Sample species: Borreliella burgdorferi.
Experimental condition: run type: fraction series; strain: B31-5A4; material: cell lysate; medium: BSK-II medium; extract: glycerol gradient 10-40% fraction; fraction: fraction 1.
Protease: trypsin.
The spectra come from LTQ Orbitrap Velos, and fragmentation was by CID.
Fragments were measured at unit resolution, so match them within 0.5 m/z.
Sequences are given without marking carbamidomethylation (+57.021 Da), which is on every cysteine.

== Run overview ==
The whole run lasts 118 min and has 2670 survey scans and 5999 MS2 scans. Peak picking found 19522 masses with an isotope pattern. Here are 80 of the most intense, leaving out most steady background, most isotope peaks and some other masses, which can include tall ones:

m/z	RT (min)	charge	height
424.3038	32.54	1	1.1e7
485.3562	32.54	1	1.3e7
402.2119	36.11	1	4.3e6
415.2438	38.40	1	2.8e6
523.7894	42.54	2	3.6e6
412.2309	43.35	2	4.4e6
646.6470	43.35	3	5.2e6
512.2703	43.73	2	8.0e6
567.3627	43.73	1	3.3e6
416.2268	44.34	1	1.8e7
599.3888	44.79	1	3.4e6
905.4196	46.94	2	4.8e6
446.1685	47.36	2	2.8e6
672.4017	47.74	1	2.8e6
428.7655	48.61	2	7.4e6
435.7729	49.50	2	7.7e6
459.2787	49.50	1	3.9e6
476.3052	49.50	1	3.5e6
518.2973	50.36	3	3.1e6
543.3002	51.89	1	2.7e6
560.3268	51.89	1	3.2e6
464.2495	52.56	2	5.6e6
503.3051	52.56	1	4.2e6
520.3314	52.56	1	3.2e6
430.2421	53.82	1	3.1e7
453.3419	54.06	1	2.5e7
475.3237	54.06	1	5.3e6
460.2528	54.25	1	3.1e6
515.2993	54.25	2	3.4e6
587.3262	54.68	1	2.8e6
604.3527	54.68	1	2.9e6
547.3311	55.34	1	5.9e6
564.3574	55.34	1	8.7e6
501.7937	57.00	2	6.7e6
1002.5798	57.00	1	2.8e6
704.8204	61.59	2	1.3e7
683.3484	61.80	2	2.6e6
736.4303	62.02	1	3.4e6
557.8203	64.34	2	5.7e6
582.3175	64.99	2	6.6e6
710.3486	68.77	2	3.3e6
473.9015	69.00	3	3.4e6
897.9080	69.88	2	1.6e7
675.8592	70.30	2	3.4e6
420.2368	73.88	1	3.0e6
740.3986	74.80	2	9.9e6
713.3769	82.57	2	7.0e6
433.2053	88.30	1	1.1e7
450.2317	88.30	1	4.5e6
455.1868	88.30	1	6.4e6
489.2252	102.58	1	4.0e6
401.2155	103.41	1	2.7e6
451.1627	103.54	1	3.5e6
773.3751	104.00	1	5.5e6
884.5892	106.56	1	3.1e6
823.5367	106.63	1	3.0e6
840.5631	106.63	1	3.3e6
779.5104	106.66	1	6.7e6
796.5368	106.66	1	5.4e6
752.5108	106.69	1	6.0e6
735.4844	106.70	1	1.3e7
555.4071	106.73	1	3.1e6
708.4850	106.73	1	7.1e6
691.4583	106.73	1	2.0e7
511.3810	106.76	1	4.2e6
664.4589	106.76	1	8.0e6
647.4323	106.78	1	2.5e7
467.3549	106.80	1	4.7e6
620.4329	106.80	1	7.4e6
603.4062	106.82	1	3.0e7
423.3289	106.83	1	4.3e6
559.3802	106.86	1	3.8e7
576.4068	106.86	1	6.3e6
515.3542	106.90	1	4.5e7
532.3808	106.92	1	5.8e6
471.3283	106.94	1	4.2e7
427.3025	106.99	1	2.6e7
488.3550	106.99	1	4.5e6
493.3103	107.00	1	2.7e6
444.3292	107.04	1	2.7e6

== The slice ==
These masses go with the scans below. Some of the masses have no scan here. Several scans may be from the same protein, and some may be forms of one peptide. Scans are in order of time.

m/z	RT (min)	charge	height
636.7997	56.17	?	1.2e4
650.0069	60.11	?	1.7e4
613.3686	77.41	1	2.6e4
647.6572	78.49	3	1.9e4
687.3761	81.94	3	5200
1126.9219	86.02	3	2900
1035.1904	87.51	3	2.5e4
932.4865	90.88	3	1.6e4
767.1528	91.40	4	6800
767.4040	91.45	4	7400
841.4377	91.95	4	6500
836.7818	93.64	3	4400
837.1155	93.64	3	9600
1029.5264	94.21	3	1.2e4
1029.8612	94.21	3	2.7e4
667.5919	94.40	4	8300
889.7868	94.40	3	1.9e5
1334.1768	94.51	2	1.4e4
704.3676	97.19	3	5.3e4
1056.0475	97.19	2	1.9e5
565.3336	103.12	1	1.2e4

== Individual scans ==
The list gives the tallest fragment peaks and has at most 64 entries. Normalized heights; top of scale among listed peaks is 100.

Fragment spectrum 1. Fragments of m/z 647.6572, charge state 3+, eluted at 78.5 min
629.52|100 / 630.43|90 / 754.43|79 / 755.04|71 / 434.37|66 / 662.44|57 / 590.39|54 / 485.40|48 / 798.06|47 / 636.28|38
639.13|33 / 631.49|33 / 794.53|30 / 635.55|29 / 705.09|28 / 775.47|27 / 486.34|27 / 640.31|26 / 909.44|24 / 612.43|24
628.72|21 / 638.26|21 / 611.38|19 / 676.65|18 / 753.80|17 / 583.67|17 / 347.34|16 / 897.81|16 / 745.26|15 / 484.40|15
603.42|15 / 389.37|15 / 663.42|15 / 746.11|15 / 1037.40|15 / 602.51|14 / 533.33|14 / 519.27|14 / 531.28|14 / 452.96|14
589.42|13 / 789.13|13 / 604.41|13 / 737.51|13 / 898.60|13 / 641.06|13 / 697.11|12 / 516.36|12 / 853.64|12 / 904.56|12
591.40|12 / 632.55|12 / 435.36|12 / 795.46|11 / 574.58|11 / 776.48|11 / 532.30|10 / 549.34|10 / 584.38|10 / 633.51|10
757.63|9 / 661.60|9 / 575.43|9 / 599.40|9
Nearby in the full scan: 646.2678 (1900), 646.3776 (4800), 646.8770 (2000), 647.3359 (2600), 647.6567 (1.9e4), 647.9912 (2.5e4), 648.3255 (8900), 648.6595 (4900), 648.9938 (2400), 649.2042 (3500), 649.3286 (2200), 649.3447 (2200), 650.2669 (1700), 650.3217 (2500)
Interpretation: QSVAYILEQN(+0.98)GFGVSEAK
Confidence in the match: fairly high
Interpreted peaks: [(347.34, "y3"), (434.37, "y4"), (533.33, "y5"), (590.39, "y6"), (737.51, "y7"), (794.53, "y8"), (909.44, "y9"), (519.27, "y10^2"), (697.11, "y13^2"), (549.34, "b5"), (662.44, "b6"), (775.47, "b7"), (904.56, "b8"), (574.58, "b10^2"), (676.65, "b12^2"), (705.09, "b13^2"), (754.43, "b14^2"), (798.06, "b15^2"), (516.36, "y5-17"), (531.28, "b5-18"), (789.13, "b15-18^2"), (853.64, "b16-18^2"), (435.36, "y4 13C"), (591.40, "y6 13C"), (663.42, "b6 13C"), (795.46, "y8 13C")]

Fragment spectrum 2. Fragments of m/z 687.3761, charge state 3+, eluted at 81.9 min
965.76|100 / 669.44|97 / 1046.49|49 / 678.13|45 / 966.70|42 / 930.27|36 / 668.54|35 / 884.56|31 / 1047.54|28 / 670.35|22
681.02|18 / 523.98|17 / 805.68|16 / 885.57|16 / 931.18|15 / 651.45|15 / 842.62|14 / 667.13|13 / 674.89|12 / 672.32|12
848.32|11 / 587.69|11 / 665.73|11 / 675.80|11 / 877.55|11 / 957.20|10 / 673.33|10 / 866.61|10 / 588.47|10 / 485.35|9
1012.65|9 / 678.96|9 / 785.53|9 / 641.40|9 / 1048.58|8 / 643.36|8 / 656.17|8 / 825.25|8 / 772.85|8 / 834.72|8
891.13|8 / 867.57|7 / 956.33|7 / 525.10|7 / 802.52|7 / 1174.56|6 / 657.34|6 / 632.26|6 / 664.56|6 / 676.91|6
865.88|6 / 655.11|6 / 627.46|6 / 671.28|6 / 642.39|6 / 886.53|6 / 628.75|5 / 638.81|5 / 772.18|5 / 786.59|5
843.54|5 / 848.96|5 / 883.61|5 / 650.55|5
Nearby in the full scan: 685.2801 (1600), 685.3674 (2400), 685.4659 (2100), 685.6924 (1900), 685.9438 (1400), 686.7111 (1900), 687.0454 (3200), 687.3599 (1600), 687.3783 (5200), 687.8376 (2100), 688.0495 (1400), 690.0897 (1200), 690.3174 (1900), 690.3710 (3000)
Interpretation: KAGATGWLVKPFNPEALMK with an M+2 precursor
Confidence in the match: high
Interpreted peaks: [(802.52, "y7"), (1046.49, "y9"), (523.98, "y9^2"), (1174.56, "y10"), (587.69, "y10^2"), (865.88, "y15^2"), (930.27, "y17^2"), (965.76, "y18^2"), (672.32, "b7"), (785.53, "b8"), (884.56, "b9"), (1012.65, "b10"), (834.72, "b16^2"), (891.13, "b17^2"), (681.02, "p-18^3"), (786.59, "b8 13C"), (885.57, "b9 13C"), (1047.54, "y9 13C")]

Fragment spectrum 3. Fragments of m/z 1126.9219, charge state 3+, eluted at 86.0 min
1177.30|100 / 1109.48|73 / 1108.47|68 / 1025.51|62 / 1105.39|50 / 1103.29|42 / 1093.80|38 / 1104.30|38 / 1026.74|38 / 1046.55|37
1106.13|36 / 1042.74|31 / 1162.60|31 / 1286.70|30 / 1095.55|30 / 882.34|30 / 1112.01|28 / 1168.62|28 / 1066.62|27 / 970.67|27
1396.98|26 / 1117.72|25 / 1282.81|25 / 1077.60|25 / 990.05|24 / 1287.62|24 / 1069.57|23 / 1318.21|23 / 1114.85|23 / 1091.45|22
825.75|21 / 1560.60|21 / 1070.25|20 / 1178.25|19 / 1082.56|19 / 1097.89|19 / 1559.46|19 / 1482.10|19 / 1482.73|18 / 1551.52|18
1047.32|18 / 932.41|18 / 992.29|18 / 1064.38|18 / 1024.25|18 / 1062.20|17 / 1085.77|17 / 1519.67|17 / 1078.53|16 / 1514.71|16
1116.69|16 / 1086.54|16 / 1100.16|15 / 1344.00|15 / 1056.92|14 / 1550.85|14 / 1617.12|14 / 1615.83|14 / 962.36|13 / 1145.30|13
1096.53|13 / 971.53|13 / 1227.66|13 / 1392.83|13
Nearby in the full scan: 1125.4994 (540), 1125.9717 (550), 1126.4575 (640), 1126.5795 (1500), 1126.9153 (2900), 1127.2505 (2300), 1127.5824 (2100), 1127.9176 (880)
Interpretation: FKEAVGQGDKDFDLVITDINM(+15.99)PNLDGIGVIK with an M+1 precursor
Confidence in the match: fairly high
Interpreted peaks: [(1025.51, "y10"), (1286.70, "y12"), (1514.71, "y14"), (825.75, "b15^2"), (882.34, "b16^2"), (990.05, "b18^2"), (1046.55, "b19^2"), (1177.30, "b21^2"), (1282.81, "b23^2"), (1396.98, "b25^2"), (1482.10, "b27^2"), (932.41, "b9 or b17^2"), (1550.85, "b14 or b29-18^2"), (1615.83, "y15 or y30^2"), (1287.62, "y12 13C")]

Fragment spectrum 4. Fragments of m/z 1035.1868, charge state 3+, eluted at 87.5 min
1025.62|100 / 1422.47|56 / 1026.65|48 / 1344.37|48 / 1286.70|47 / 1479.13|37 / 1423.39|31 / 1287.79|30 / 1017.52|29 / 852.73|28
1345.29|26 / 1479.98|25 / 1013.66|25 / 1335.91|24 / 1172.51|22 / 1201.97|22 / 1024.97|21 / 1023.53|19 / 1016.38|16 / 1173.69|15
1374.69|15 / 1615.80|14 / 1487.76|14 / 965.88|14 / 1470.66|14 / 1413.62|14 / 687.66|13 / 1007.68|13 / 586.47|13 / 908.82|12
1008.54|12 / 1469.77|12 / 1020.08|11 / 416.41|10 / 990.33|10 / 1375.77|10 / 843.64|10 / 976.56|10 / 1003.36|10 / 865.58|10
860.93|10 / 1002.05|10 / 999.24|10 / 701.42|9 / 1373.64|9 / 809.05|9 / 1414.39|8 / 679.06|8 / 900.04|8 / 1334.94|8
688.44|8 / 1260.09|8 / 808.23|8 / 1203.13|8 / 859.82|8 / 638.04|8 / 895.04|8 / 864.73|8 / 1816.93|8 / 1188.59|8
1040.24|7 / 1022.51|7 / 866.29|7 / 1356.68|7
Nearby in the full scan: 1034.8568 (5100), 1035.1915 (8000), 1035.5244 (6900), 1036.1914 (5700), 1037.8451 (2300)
Interpretation: EAVGQGDKDFDLVITDINM(+15.99)PNLDGIGVIK with an M+1 precursor
Confidence in the match: low
Lower-ranked matches: EAVGQGDKDFDLVITDIN(+0.98)M(+15.99)PNLDGIGVIK, very low; EAVGQGDKDFDLVITDINM(+15.99)PN(+0.98)LDGIGVIK, very low
Interpreted peaks, assuming the first: [(416.41, "y4"), (586.47, "y6"), (701.42, "y7"), (1025.62, "y10"), (1172.51, "y11"), (1286.70, "y12"), (1615.80, "y15"), (1373.64, "y25^2"), (1374.69, "b13"), (1487.76, "b14"), (852.73, "b16^2"), (1816.93, "b17"), (908.82, "b17^2"), (965.88, "b18^2"), (1201.97, "b22^2"), (1344.37, "b25^2"), (1422.47, "b27^2"), (1479.13, "b28^2"), (1007.68, "y10-18"), (1356.68, "b13-18"), (843.64, "b16-18^2"), (900.04, "b17-18^2"), (1469.77, "b14-18 or b28-18^2"), (1026.65, "y10 13C"), (1173.69, "y11 13C"), (1375.77, "b13 13C")]

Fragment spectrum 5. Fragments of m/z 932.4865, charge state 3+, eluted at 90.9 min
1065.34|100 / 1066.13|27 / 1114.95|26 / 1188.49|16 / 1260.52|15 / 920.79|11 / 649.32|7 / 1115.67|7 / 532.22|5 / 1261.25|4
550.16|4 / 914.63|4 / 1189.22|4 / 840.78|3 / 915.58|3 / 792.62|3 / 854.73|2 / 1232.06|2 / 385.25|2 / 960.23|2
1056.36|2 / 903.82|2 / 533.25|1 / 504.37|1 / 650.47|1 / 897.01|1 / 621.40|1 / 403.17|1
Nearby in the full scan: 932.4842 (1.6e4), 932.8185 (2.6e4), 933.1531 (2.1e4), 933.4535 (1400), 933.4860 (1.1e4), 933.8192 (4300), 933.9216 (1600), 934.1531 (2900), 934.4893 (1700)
Interpretation: EFGSFVPILVLTTESEQSKVDEGRK
Confidence in the match: fairly high
Interpreted peaks: [(532.22, "y14^3"), (1065.34, "y19^2"), (1114.95, "y20^2"), (1188.49, "y21^2"), (792.62, "y21^3"), (1232.06, "y22^2"), (1260.52, "y23^2"), (840.78, "y23^3"), (550.16, "b5-18"), (649.32, "b6-18"), (650.47, "b6-18 13C")]

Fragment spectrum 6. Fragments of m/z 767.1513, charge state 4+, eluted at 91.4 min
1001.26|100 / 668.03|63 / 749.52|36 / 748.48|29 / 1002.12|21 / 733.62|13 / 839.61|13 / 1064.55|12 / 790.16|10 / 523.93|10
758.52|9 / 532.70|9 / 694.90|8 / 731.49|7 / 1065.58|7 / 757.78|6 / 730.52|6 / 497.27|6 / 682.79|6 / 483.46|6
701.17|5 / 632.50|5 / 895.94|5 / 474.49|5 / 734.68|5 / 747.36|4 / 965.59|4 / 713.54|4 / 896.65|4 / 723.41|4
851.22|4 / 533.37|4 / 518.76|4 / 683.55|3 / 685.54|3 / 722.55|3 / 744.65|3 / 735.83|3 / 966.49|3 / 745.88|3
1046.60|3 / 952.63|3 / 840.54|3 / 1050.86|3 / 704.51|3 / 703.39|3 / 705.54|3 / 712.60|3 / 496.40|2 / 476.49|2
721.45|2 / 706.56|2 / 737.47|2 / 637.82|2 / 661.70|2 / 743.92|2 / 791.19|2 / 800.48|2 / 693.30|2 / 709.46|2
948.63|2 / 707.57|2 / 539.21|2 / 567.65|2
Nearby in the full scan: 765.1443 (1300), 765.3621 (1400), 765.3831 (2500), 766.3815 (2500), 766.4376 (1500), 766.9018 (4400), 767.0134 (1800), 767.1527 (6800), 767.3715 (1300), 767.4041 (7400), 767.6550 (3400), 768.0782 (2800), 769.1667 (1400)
Interpretation: QIREFGSFVPILVLTTESEQSKVDEGR with an M+1 precursor
Confidence in the match: fairly high
Interpreted peaks: [(733.62, "y13^2"), (839.61, "y15^2"), (1001.26, "y18^2"), (668.03, "y18^3"), (731.49, "b6"), (965.59, "b8"), (1064.55, "b9"), (532.70, "b9^2"), (790.16, "y14^2 or y7"), (966.49, "b8 13C"), (1065.58, "b9 13C")]

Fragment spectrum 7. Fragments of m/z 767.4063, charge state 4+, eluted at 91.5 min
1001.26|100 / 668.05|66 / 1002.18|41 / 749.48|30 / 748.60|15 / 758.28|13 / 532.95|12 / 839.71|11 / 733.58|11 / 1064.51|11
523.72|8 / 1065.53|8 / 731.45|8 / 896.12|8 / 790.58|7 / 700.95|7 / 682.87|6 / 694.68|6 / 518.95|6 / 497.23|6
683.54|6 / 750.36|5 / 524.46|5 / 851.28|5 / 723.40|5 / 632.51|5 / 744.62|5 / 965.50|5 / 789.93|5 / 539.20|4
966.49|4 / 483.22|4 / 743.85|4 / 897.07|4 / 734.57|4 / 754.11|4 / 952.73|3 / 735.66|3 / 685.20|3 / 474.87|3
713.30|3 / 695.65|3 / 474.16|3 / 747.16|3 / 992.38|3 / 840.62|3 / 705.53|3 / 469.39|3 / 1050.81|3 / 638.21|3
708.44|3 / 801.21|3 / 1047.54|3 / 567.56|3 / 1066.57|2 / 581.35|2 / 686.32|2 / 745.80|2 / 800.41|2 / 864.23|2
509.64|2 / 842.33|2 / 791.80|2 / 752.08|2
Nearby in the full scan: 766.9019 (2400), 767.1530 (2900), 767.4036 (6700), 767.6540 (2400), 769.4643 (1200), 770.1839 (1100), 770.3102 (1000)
Interpretation: QIREFGSFVPILVLTTESEQSKVDEGR with an M+2 precursor
Confidence in the match: high
Interpreted peaks: [(733.58, "y13^2"), (839.71, "y15^2"), (1001.26, "y18^2"), (668.05, "y18^3"), (731.45, "b6"), (965.50, "b8"), (1064.51, "b9"), (532.95, "b9^2"), (1065.53, "b9 13C")]

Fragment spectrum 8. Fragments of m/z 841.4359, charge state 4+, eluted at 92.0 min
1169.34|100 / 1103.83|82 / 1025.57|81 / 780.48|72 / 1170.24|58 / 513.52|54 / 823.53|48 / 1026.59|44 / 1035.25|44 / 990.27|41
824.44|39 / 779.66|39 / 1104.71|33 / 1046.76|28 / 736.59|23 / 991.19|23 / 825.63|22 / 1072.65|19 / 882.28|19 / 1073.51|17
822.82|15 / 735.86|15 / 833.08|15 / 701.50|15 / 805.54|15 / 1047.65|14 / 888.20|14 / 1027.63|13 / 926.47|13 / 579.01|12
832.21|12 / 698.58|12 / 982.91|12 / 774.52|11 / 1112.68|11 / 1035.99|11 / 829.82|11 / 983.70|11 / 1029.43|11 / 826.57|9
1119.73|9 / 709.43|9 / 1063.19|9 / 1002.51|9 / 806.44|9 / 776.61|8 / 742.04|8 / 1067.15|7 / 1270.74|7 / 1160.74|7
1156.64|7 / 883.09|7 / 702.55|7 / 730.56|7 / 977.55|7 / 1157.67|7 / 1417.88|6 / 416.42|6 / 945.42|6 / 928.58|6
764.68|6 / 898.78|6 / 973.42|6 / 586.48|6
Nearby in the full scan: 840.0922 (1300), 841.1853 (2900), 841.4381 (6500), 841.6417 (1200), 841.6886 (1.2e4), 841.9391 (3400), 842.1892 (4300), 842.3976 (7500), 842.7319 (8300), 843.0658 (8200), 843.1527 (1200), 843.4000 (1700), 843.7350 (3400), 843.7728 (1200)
Interpretation: FKEAVGQGDKDFDLVITDINMPNLDGIGVIK with an M+1 precursor
Confidence in the match: very low
Lower-ranked matches: FKEAVGQ(+0.98)GDKDFDLVITDINMPNLDGIGVIK, very low; FKEAVGQGDKDFDLVITDIN(+0.98)MPNLDGIGVIK, very low
Interpreted peaks, assuming the first: [(416.42, "y4"), (586.48, "y6"), (701.50, "y7"), (928.58, "y9"), (1025.57, "y10"), (513.52, "y10^2"), (1156.64, "y11"), (579.01, "y11^2"), (1270.74, "y12"), (882.28, "b16^2"), (990.27, "b18^2"), (1046.76, "b19^2"), (1103.83, "b20^2"), (1169.34, "b21^2"), (926.47, "b25^3"), (945.42, "b26^3"), (982.91, "b27^3"), (1035.25, "b29^3"), (1072.65, "b30^3 or y30^3"), (702.55, "y7 13C"), (1026.59, "y10 13C"), (1157.67, "y11 13C")]

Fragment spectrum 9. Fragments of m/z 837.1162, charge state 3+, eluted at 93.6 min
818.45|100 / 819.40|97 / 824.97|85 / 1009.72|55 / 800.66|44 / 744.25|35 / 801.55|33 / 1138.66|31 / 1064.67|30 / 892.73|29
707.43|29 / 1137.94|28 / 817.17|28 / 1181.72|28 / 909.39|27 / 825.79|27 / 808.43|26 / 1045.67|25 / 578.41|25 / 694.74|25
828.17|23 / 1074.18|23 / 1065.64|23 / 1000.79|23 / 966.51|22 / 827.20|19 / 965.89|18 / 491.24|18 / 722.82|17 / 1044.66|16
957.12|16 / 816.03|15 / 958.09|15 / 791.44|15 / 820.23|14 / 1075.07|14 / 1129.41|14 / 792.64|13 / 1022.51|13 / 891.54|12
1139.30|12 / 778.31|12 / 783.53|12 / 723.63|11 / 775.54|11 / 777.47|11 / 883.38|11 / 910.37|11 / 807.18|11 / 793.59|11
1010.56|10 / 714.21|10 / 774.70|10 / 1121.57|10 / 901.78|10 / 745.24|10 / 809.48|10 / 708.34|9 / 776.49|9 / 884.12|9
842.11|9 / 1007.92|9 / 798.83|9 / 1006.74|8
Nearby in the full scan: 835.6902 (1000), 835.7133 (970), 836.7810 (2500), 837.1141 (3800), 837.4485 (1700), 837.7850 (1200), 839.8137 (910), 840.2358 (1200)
Interpretation: QIREFGSFVPILVLTTESEQSK with an M+1 precursor
Confidence in the match: fairly high
Lower-ranked matches: Q(+0.98)IREFGSFVPILVLTTESEQSK, very low
Interpreted peaks, assuming the first: [(491.24, "y4"), (578.41, "y5"), (707.43, "y6"), (808.43, "y7"), (909.39, "y8"), (1022.51, "y9"), (1121.57, "y10"), (818.45, "b7"), (1064.67, "b9"), (694.74, "b12^2"), (744.25, "b13^2"), (800.66, "b14^2"), (901.78, "b16^2"), (1009.72, "b18^2"), (1074.18, "b19^2"), (791.44, "y7-17 or b14-18^2"), (1181.72, "b21^2 or y21-18^2"), (708.34, "y6 13C"), (809.48, "y7 13C"), (910.37, "y8 13C"), (1065.64, "b9 13C")]

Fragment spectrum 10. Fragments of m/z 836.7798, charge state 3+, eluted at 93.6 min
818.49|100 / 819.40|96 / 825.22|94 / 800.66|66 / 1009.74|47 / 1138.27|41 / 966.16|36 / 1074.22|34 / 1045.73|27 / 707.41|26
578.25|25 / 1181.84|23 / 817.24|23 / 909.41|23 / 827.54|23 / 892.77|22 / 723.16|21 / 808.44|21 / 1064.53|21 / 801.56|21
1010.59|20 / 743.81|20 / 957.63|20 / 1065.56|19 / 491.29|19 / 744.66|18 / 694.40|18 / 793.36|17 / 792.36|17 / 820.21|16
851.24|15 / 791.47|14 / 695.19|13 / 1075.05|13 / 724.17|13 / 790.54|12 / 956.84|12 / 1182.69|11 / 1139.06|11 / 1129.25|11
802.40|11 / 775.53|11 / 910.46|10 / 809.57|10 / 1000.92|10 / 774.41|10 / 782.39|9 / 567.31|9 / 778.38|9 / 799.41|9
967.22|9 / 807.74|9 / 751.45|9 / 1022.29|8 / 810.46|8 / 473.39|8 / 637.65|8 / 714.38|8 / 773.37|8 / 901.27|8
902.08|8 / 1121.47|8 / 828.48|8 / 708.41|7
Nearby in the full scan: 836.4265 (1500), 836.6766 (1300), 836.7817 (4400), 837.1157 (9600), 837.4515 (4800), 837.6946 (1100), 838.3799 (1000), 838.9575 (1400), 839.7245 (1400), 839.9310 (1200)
Interpretation: QIREFGSFVPILVLTTESEQSK
Confidence in the match: high
Interpreted peaks: [(491.29, "y4"), (578.25, "y5"), (707.41, "y6"), (808.44, "y7"), (909.41, "y8"), (1121.47, "y10"), (723.16, "y13^2"), (818.49, "b7"), (1064.53, "b9"), (694.40, "b12^2"), (800.66, "b14^2"), (851.24, "b15^2"), (966.16, "b17^2"), (1009.74, "b18^2"), (1074.22, "b19^2"), (1138.27, "b20^2"), (1129.25, "b20-18^2"), (1181.84, "b21^2 or y21-18^2"), (708.41, "y6 13C"), (809.57, "y7 13C"), (910.46, "y8 13C")]

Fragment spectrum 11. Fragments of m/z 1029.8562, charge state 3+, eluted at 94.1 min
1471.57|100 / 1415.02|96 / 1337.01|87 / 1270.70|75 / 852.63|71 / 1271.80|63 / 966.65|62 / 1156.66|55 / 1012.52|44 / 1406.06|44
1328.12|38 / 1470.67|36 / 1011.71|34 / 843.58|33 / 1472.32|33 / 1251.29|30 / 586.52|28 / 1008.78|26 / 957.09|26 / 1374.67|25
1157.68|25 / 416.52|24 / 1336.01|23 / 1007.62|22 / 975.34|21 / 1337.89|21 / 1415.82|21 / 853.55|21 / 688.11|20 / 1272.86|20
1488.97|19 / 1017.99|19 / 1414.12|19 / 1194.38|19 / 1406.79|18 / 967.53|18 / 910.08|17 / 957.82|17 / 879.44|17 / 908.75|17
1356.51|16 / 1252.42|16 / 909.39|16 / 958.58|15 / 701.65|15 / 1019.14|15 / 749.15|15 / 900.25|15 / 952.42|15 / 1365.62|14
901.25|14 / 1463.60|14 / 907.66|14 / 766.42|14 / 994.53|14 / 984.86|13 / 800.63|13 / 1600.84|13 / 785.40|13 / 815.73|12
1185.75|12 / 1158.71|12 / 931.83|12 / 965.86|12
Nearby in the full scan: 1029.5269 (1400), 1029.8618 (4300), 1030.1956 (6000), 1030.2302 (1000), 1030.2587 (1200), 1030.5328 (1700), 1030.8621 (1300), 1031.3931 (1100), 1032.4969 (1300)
Interpretation: EAVGQGDKDFDLVITDINMPNLDGIGVIK with an M+1 precursor
Confidence in the match: medium
Lower-ranked matches: EAVGQGDKDFDLVITDIN(+0.98)MPNLDGIGVIK, very low
Interpreted peaks, assuming the first: [(586.52, "y6"), (1156.66, "y11"), (1270.70, "y12"), (800.63, "y15^2"), (1365.62, "y25^2"), (785.40, "b8"), (1374.67, "b13"), (688.11, "b13^2"), (852.63, "b16^2"), (909.39, "b17^2"), (965.86, "b18^2"), (1251.29, "b23^2"), (1414.12, "b27^2"), (1470.67, "b28^2"), (1007.62, "y10-18"), (1011.71, "y19-18^2"), (843.58, "b16-18^2"), (957.09, "b18-18^2 or y27-18^3"), (1157.68, "y11 13C"), (1271.80, "y12 13C")]

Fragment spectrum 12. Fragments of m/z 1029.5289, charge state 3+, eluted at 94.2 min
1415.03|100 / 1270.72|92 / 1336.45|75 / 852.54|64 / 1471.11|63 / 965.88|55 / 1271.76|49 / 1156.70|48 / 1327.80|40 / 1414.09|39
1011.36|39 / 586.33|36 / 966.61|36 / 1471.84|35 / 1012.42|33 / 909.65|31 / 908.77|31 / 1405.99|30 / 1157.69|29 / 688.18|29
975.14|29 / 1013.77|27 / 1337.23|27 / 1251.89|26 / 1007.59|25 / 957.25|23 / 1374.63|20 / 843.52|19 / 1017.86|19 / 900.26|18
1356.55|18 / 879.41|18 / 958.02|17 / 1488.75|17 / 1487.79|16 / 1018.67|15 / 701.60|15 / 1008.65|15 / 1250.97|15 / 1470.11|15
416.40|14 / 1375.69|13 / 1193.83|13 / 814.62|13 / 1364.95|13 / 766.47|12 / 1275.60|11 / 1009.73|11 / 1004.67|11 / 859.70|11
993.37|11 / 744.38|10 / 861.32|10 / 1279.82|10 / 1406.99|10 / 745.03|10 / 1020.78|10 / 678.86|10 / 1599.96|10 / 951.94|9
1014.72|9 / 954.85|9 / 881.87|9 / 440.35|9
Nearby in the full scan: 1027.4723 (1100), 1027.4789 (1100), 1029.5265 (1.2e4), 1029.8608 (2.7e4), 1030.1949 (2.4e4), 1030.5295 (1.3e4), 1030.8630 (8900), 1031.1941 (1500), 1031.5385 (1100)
Interpretation: EAVGQGDKDFDLVITDINMPNLDGIGVIK
Confidence in the match: high
Interpreted peaks: [(416.40, "y4"), (586.33, "y6"), (701.60, "y7"), (814.62, "y8"), (1156.70, "y11"), (1270.72, "y12"), (1599.96, "y15"), (1020.78, "y19^2"), (1275.60, "b12"), (1374.63, "b13"), (688.18, "b13^2"), (1487.79, "b14"), (744.38, "b14^2"), (852.54, "b16^2"), (908.77, "b17^2"), (965.88, "b18^2"), (1193.83, "b22^2"), (1250.97, "b23^2"), (1279.82, "b24^2"), (1336.45, "b25^2"), (1364.95, "b26^2"), (1414.09, "b27^2"), (1471.11, "b28^2"), (1007.59, "y10-18"), (900.26, "b9 or b17-18^2"), (1008.65, "y10-18 13C"), (1157.69, "y11 13C"), (1271.76, "y12 13C"), (1375.69, "b13 13C"), (1488.75, "b14 13C")]

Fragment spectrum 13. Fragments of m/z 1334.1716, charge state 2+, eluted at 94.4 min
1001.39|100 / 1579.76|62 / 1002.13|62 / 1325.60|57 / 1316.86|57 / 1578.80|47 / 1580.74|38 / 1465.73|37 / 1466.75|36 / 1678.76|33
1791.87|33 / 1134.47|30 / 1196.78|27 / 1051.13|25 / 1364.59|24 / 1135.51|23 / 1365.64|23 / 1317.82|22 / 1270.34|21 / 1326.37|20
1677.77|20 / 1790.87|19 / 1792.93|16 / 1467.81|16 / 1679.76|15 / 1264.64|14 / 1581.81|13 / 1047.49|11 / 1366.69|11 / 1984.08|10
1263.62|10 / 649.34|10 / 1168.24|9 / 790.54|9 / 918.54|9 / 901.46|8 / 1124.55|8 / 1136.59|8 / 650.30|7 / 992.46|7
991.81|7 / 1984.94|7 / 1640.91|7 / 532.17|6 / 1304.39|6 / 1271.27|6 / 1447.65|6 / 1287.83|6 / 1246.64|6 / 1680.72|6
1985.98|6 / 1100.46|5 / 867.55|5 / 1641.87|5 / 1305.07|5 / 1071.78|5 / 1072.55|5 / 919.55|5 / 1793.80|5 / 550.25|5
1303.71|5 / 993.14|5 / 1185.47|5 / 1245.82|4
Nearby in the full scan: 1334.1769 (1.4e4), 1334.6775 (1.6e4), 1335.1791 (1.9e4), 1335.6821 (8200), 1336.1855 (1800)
Interpretation: EFGSFVPILVLTTESEQSKVDEGR
Confidence in the match: fairly high
Interpreted peaks: [(918.54, "y8"), (1047.49, "y9"), (1134.47, "y10"), (1263.62, "y11"), (1364.59, "y12"), (1465.73, "y13"), (1578.80, "y14"), (1677.77, "y15"), (1790.87, "y16"), (1001.39, "y18^2"), (1124.55, "y20^2"), (1303.71, "b12"), (901.46, "y8-17"), (1246.64, "y11-17"), (1447.65, "y13-18"), (1984.08, "y18-17"), (550.25, "b5-18"), (649.34, "b6-18"), (1325.60, "p-18^2"), (919.55, "y8 13C"), (1135.51, "y10 13C"), (1365.64, "y12 13C"), (1466.75, "y13 13C"), (1984.94, "y18-17 13C")]

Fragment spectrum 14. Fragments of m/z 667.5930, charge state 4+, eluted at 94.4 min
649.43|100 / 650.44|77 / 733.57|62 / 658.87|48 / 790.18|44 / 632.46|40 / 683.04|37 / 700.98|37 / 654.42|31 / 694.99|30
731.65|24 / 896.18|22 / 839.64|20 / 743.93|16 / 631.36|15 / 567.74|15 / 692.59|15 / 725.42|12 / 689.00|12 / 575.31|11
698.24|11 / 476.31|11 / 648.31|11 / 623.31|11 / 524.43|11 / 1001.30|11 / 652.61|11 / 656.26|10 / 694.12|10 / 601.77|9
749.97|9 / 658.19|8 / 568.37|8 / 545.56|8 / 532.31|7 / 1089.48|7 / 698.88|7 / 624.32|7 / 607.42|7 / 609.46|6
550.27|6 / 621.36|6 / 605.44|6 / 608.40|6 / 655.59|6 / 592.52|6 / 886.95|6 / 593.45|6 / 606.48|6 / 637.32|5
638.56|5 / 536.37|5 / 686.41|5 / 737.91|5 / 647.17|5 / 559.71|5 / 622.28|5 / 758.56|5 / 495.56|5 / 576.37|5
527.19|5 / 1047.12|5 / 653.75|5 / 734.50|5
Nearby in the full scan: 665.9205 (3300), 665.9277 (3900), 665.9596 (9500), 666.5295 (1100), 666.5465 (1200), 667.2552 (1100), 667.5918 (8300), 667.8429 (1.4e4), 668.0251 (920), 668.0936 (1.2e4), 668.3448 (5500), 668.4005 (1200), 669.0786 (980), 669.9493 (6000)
Interpretation: EFGSFVPILVLTTESEQSKVDEGR
Confidence in the match: high
Interpreted peaks: [(476.31, "y4"), (575.31, "y5"), (524.43, "y9^2"), (567.74, "y10^2"), (632.46, "y11^2"), (683.04, "y12^2"), (733.57, "y13^2"), (839.64, "y15^2"), (896.18, "y16^2"), (1001.30, "y18^2"), (700.98, "y19^3"), (749.97, "y20^3"), (1089.48, "b10"), (652.61, "b12^2"), (1047.12, "b19^2"), (790.18, "y7 or y14^2"), (576.37, "y5 13C")]

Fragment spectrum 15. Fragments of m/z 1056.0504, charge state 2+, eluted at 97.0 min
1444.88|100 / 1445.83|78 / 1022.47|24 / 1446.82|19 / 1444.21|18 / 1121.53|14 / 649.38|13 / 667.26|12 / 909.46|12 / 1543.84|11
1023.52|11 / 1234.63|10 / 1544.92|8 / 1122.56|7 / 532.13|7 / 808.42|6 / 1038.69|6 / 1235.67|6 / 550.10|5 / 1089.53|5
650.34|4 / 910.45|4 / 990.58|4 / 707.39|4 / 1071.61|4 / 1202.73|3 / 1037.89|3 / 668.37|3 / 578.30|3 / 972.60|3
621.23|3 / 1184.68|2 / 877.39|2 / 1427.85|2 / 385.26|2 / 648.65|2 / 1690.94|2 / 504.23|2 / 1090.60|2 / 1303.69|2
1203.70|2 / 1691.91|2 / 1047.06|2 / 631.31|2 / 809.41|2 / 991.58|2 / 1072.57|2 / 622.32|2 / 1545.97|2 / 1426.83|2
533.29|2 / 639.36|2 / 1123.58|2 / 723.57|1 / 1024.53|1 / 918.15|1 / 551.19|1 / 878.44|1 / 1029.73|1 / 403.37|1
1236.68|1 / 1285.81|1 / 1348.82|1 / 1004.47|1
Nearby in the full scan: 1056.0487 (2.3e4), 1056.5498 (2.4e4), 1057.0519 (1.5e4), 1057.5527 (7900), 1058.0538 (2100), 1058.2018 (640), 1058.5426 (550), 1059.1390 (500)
Compared with scan 10, the neutral mass is about 397.23 Da lighter. Recurring here: scan 10's y5, y6, y7, y8 and y10. Moved by the same mass: scan 10's b9 to 667.26 (b6 here).
Interpretation: EFGSFVPILVLTTESEQSK
Confidence in the match: high
Interpreted peaks: [(578.30, "y5"), (707.39, "y6"), (808.42, "y7"), (909.46, "y8"), (1022.47, "y9"), (1121.53, "y10"), (1234.63, "y11"), (1444.88, "y13"), (1543.84, "y14"), (1690.94, "y15"), (667.26, "b6"), (877.39, "b8"), (990.58, "b9"), (1089.53, "b10"), (1202.73, "b11"), (1303.69, "b12"), (1427.85, "y13-17"), (550.10, "b5-18"), (649.38, "b6-18"), (972.60, "b9-18"), (1071.61, "b10-18"), (1184.68, "b11-18"), (551.19, "b5-18 13C"), (650.34, "b6-18 13C"), (668.37, "b6 13C"), (809.41, "y7 13C"), (878.44, "b8 13C"), (910.45, "y8 13C"), (991.58, "b9 13C"), (1023.52, "y9 13C"), (1072.57, "b10-18 13C"), (1090.60, "b10 13C"), (1122.56, "y10 13C"), (1203.70, "b11 13C"), (1235.67, "y11 13C"), (1445.83, "y13 13C"), (1544.92, "y14 13C"), (1691.91, "y15 13C")]

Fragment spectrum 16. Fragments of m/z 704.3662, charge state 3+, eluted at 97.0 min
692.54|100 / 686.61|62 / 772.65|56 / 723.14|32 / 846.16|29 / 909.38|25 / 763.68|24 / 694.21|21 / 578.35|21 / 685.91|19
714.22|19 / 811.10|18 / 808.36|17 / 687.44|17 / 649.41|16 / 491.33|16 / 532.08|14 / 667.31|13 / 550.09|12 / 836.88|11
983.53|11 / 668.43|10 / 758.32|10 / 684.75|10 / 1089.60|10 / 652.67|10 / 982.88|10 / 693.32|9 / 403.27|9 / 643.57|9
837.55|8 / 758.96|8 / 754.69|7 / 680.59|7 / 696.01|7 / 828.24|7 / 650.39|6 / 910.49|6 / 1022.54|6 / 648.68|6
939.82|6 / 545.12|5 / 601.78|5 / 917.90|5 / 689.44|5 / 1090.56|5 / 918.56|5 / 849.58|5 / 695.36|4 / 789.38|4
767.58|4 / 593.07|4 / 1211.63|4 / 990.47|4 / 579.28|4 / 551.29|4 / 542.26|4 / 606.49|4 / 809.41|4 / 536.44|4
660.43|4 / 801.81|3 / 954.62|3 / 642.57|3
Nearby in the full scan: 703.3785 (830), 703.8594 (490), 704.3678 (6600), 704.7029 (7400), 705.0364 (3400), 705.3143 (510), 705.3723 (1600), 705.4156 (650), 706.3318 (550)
The same neutral mass as scan 15, at another charge and at about the same time. Recurring here: that scan's b6, b9, b10, y5, y7, y8 and y9.
Interpretation: EFGSFVPILVLTTESEQSK
Confidence in the match: high
Interpreted peaks: [(491.33, "y4"), (578.35, "y5"), (808.36, "y7"), (909.38, "y8"), (1022.54, "y9"), (723.14, "y13^2"), (772.65, "y14^2"), (846.16, "y15^2"), (917.90, "y17^2"), (667.31, "b6"), (990.47, "b9"), (1089.60, "b10"), (652.67, "b12^2"), (767.58, "b14^2"), (811.10, "b15^2"), (643.57, "b12-18^2"), (579.28, "y5 13C"), (809.41, "y7 13C"), (910.49, "y8 13C"), (1090.56, "b10 13C")]

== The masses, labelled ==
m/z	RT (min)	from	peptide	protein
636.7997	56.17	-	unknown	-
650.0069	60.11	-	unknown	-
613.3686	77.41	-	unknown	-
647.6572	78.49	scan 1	QSVAYILEQN(+0.98)GFGVSEAK	Chemotaxis response regulator (O51517)
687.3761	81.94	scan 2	KAGATGWLVKPFNPEALMK with an M+2 precursor	Chemotaxis response regulator (O51517)
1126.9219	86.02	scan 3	FKEAVGQGDKDFDLVITDINM(+15.99)PNLDGIGVIK with an M+1 precursor	Chemotaxis response regulator (O51517)
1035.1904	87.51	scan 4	EAVGQGDKDFDLVITDINM(+15.99)PNLDGIGVIK with an M+1 precursor (modification uncertain)	Chemotaxis response regulator (O51517)
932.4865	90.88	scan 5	EFGSFVPILVLTTESEQSKVDEGRK	Chemotaxis response regulator (O51517)
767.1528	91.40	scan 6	QIREFGSFVPILVLTTESEQSKVDEGR with an M+1 precursor	Chemotaxis response regulator (O51517)
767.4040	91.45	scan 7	QIREFGSFVPILVLTTESEQSKVDEGR with an M+2 precursor	Chemotaxis response regulator (O51517)
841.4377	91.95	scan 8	FKEAVGQGDKDFDLVITDINMPNLDGIGVIK with an M+1 precursor (only a guess)	Chemotaxis response regulator (O51517), if the peptide is right
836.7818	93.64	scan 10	QIREFGSFVPILVLTTESEQSK	Chemotaxis response regulator (O51517)
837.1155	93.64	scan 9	QIREFGSFVPILVLTTESEQSK with an M+1 precursor	Chemotaxis response regulator (O51517)
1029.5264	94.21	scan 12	EAVGQGDKDFDLVITDINMPNLDGIGVIK	Chemotaxis response regulator (O51517)
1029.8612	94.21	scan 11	EAVGQGDKDFDLVITDINMPNLDGIGVIK with an M+1 precursor (modification uncertain)	Chemotaxis response regulator (O51517)
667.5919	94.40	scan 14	EFGSFVPILVLTTESEQSKVDEGR	Chemotaxis response regulator (O51517)
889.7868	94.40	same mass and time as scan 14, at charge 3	EFGSFVPILVLTTESEQSKVDEGR	Chemotaxis response regulator (O51517)
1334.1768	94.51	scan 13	EFGSFVPILVLTTESEQSKVDEGR	Chemotaxis response regulator (O51517)
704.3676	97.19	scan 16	EFGSFVPILVLTTESEQSK	Chemotaxis response regulator (O51517)
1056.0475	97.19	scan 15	EFGSFVPILVLTTESEQSK	Chemotaxis response regulator (O51517)
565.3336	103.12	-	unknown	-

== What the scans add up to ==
- Scans 1, 2, 3, 4, 5, 6, 7, 9, 10, 11, 12, 13, 14, 15 and 16: 9 peptides of Chemotaxis response regulator (BB_0570, O51517). These scans cover residues 16-33 and 42-118 of its 124 residues. Scan 8 may belong here too.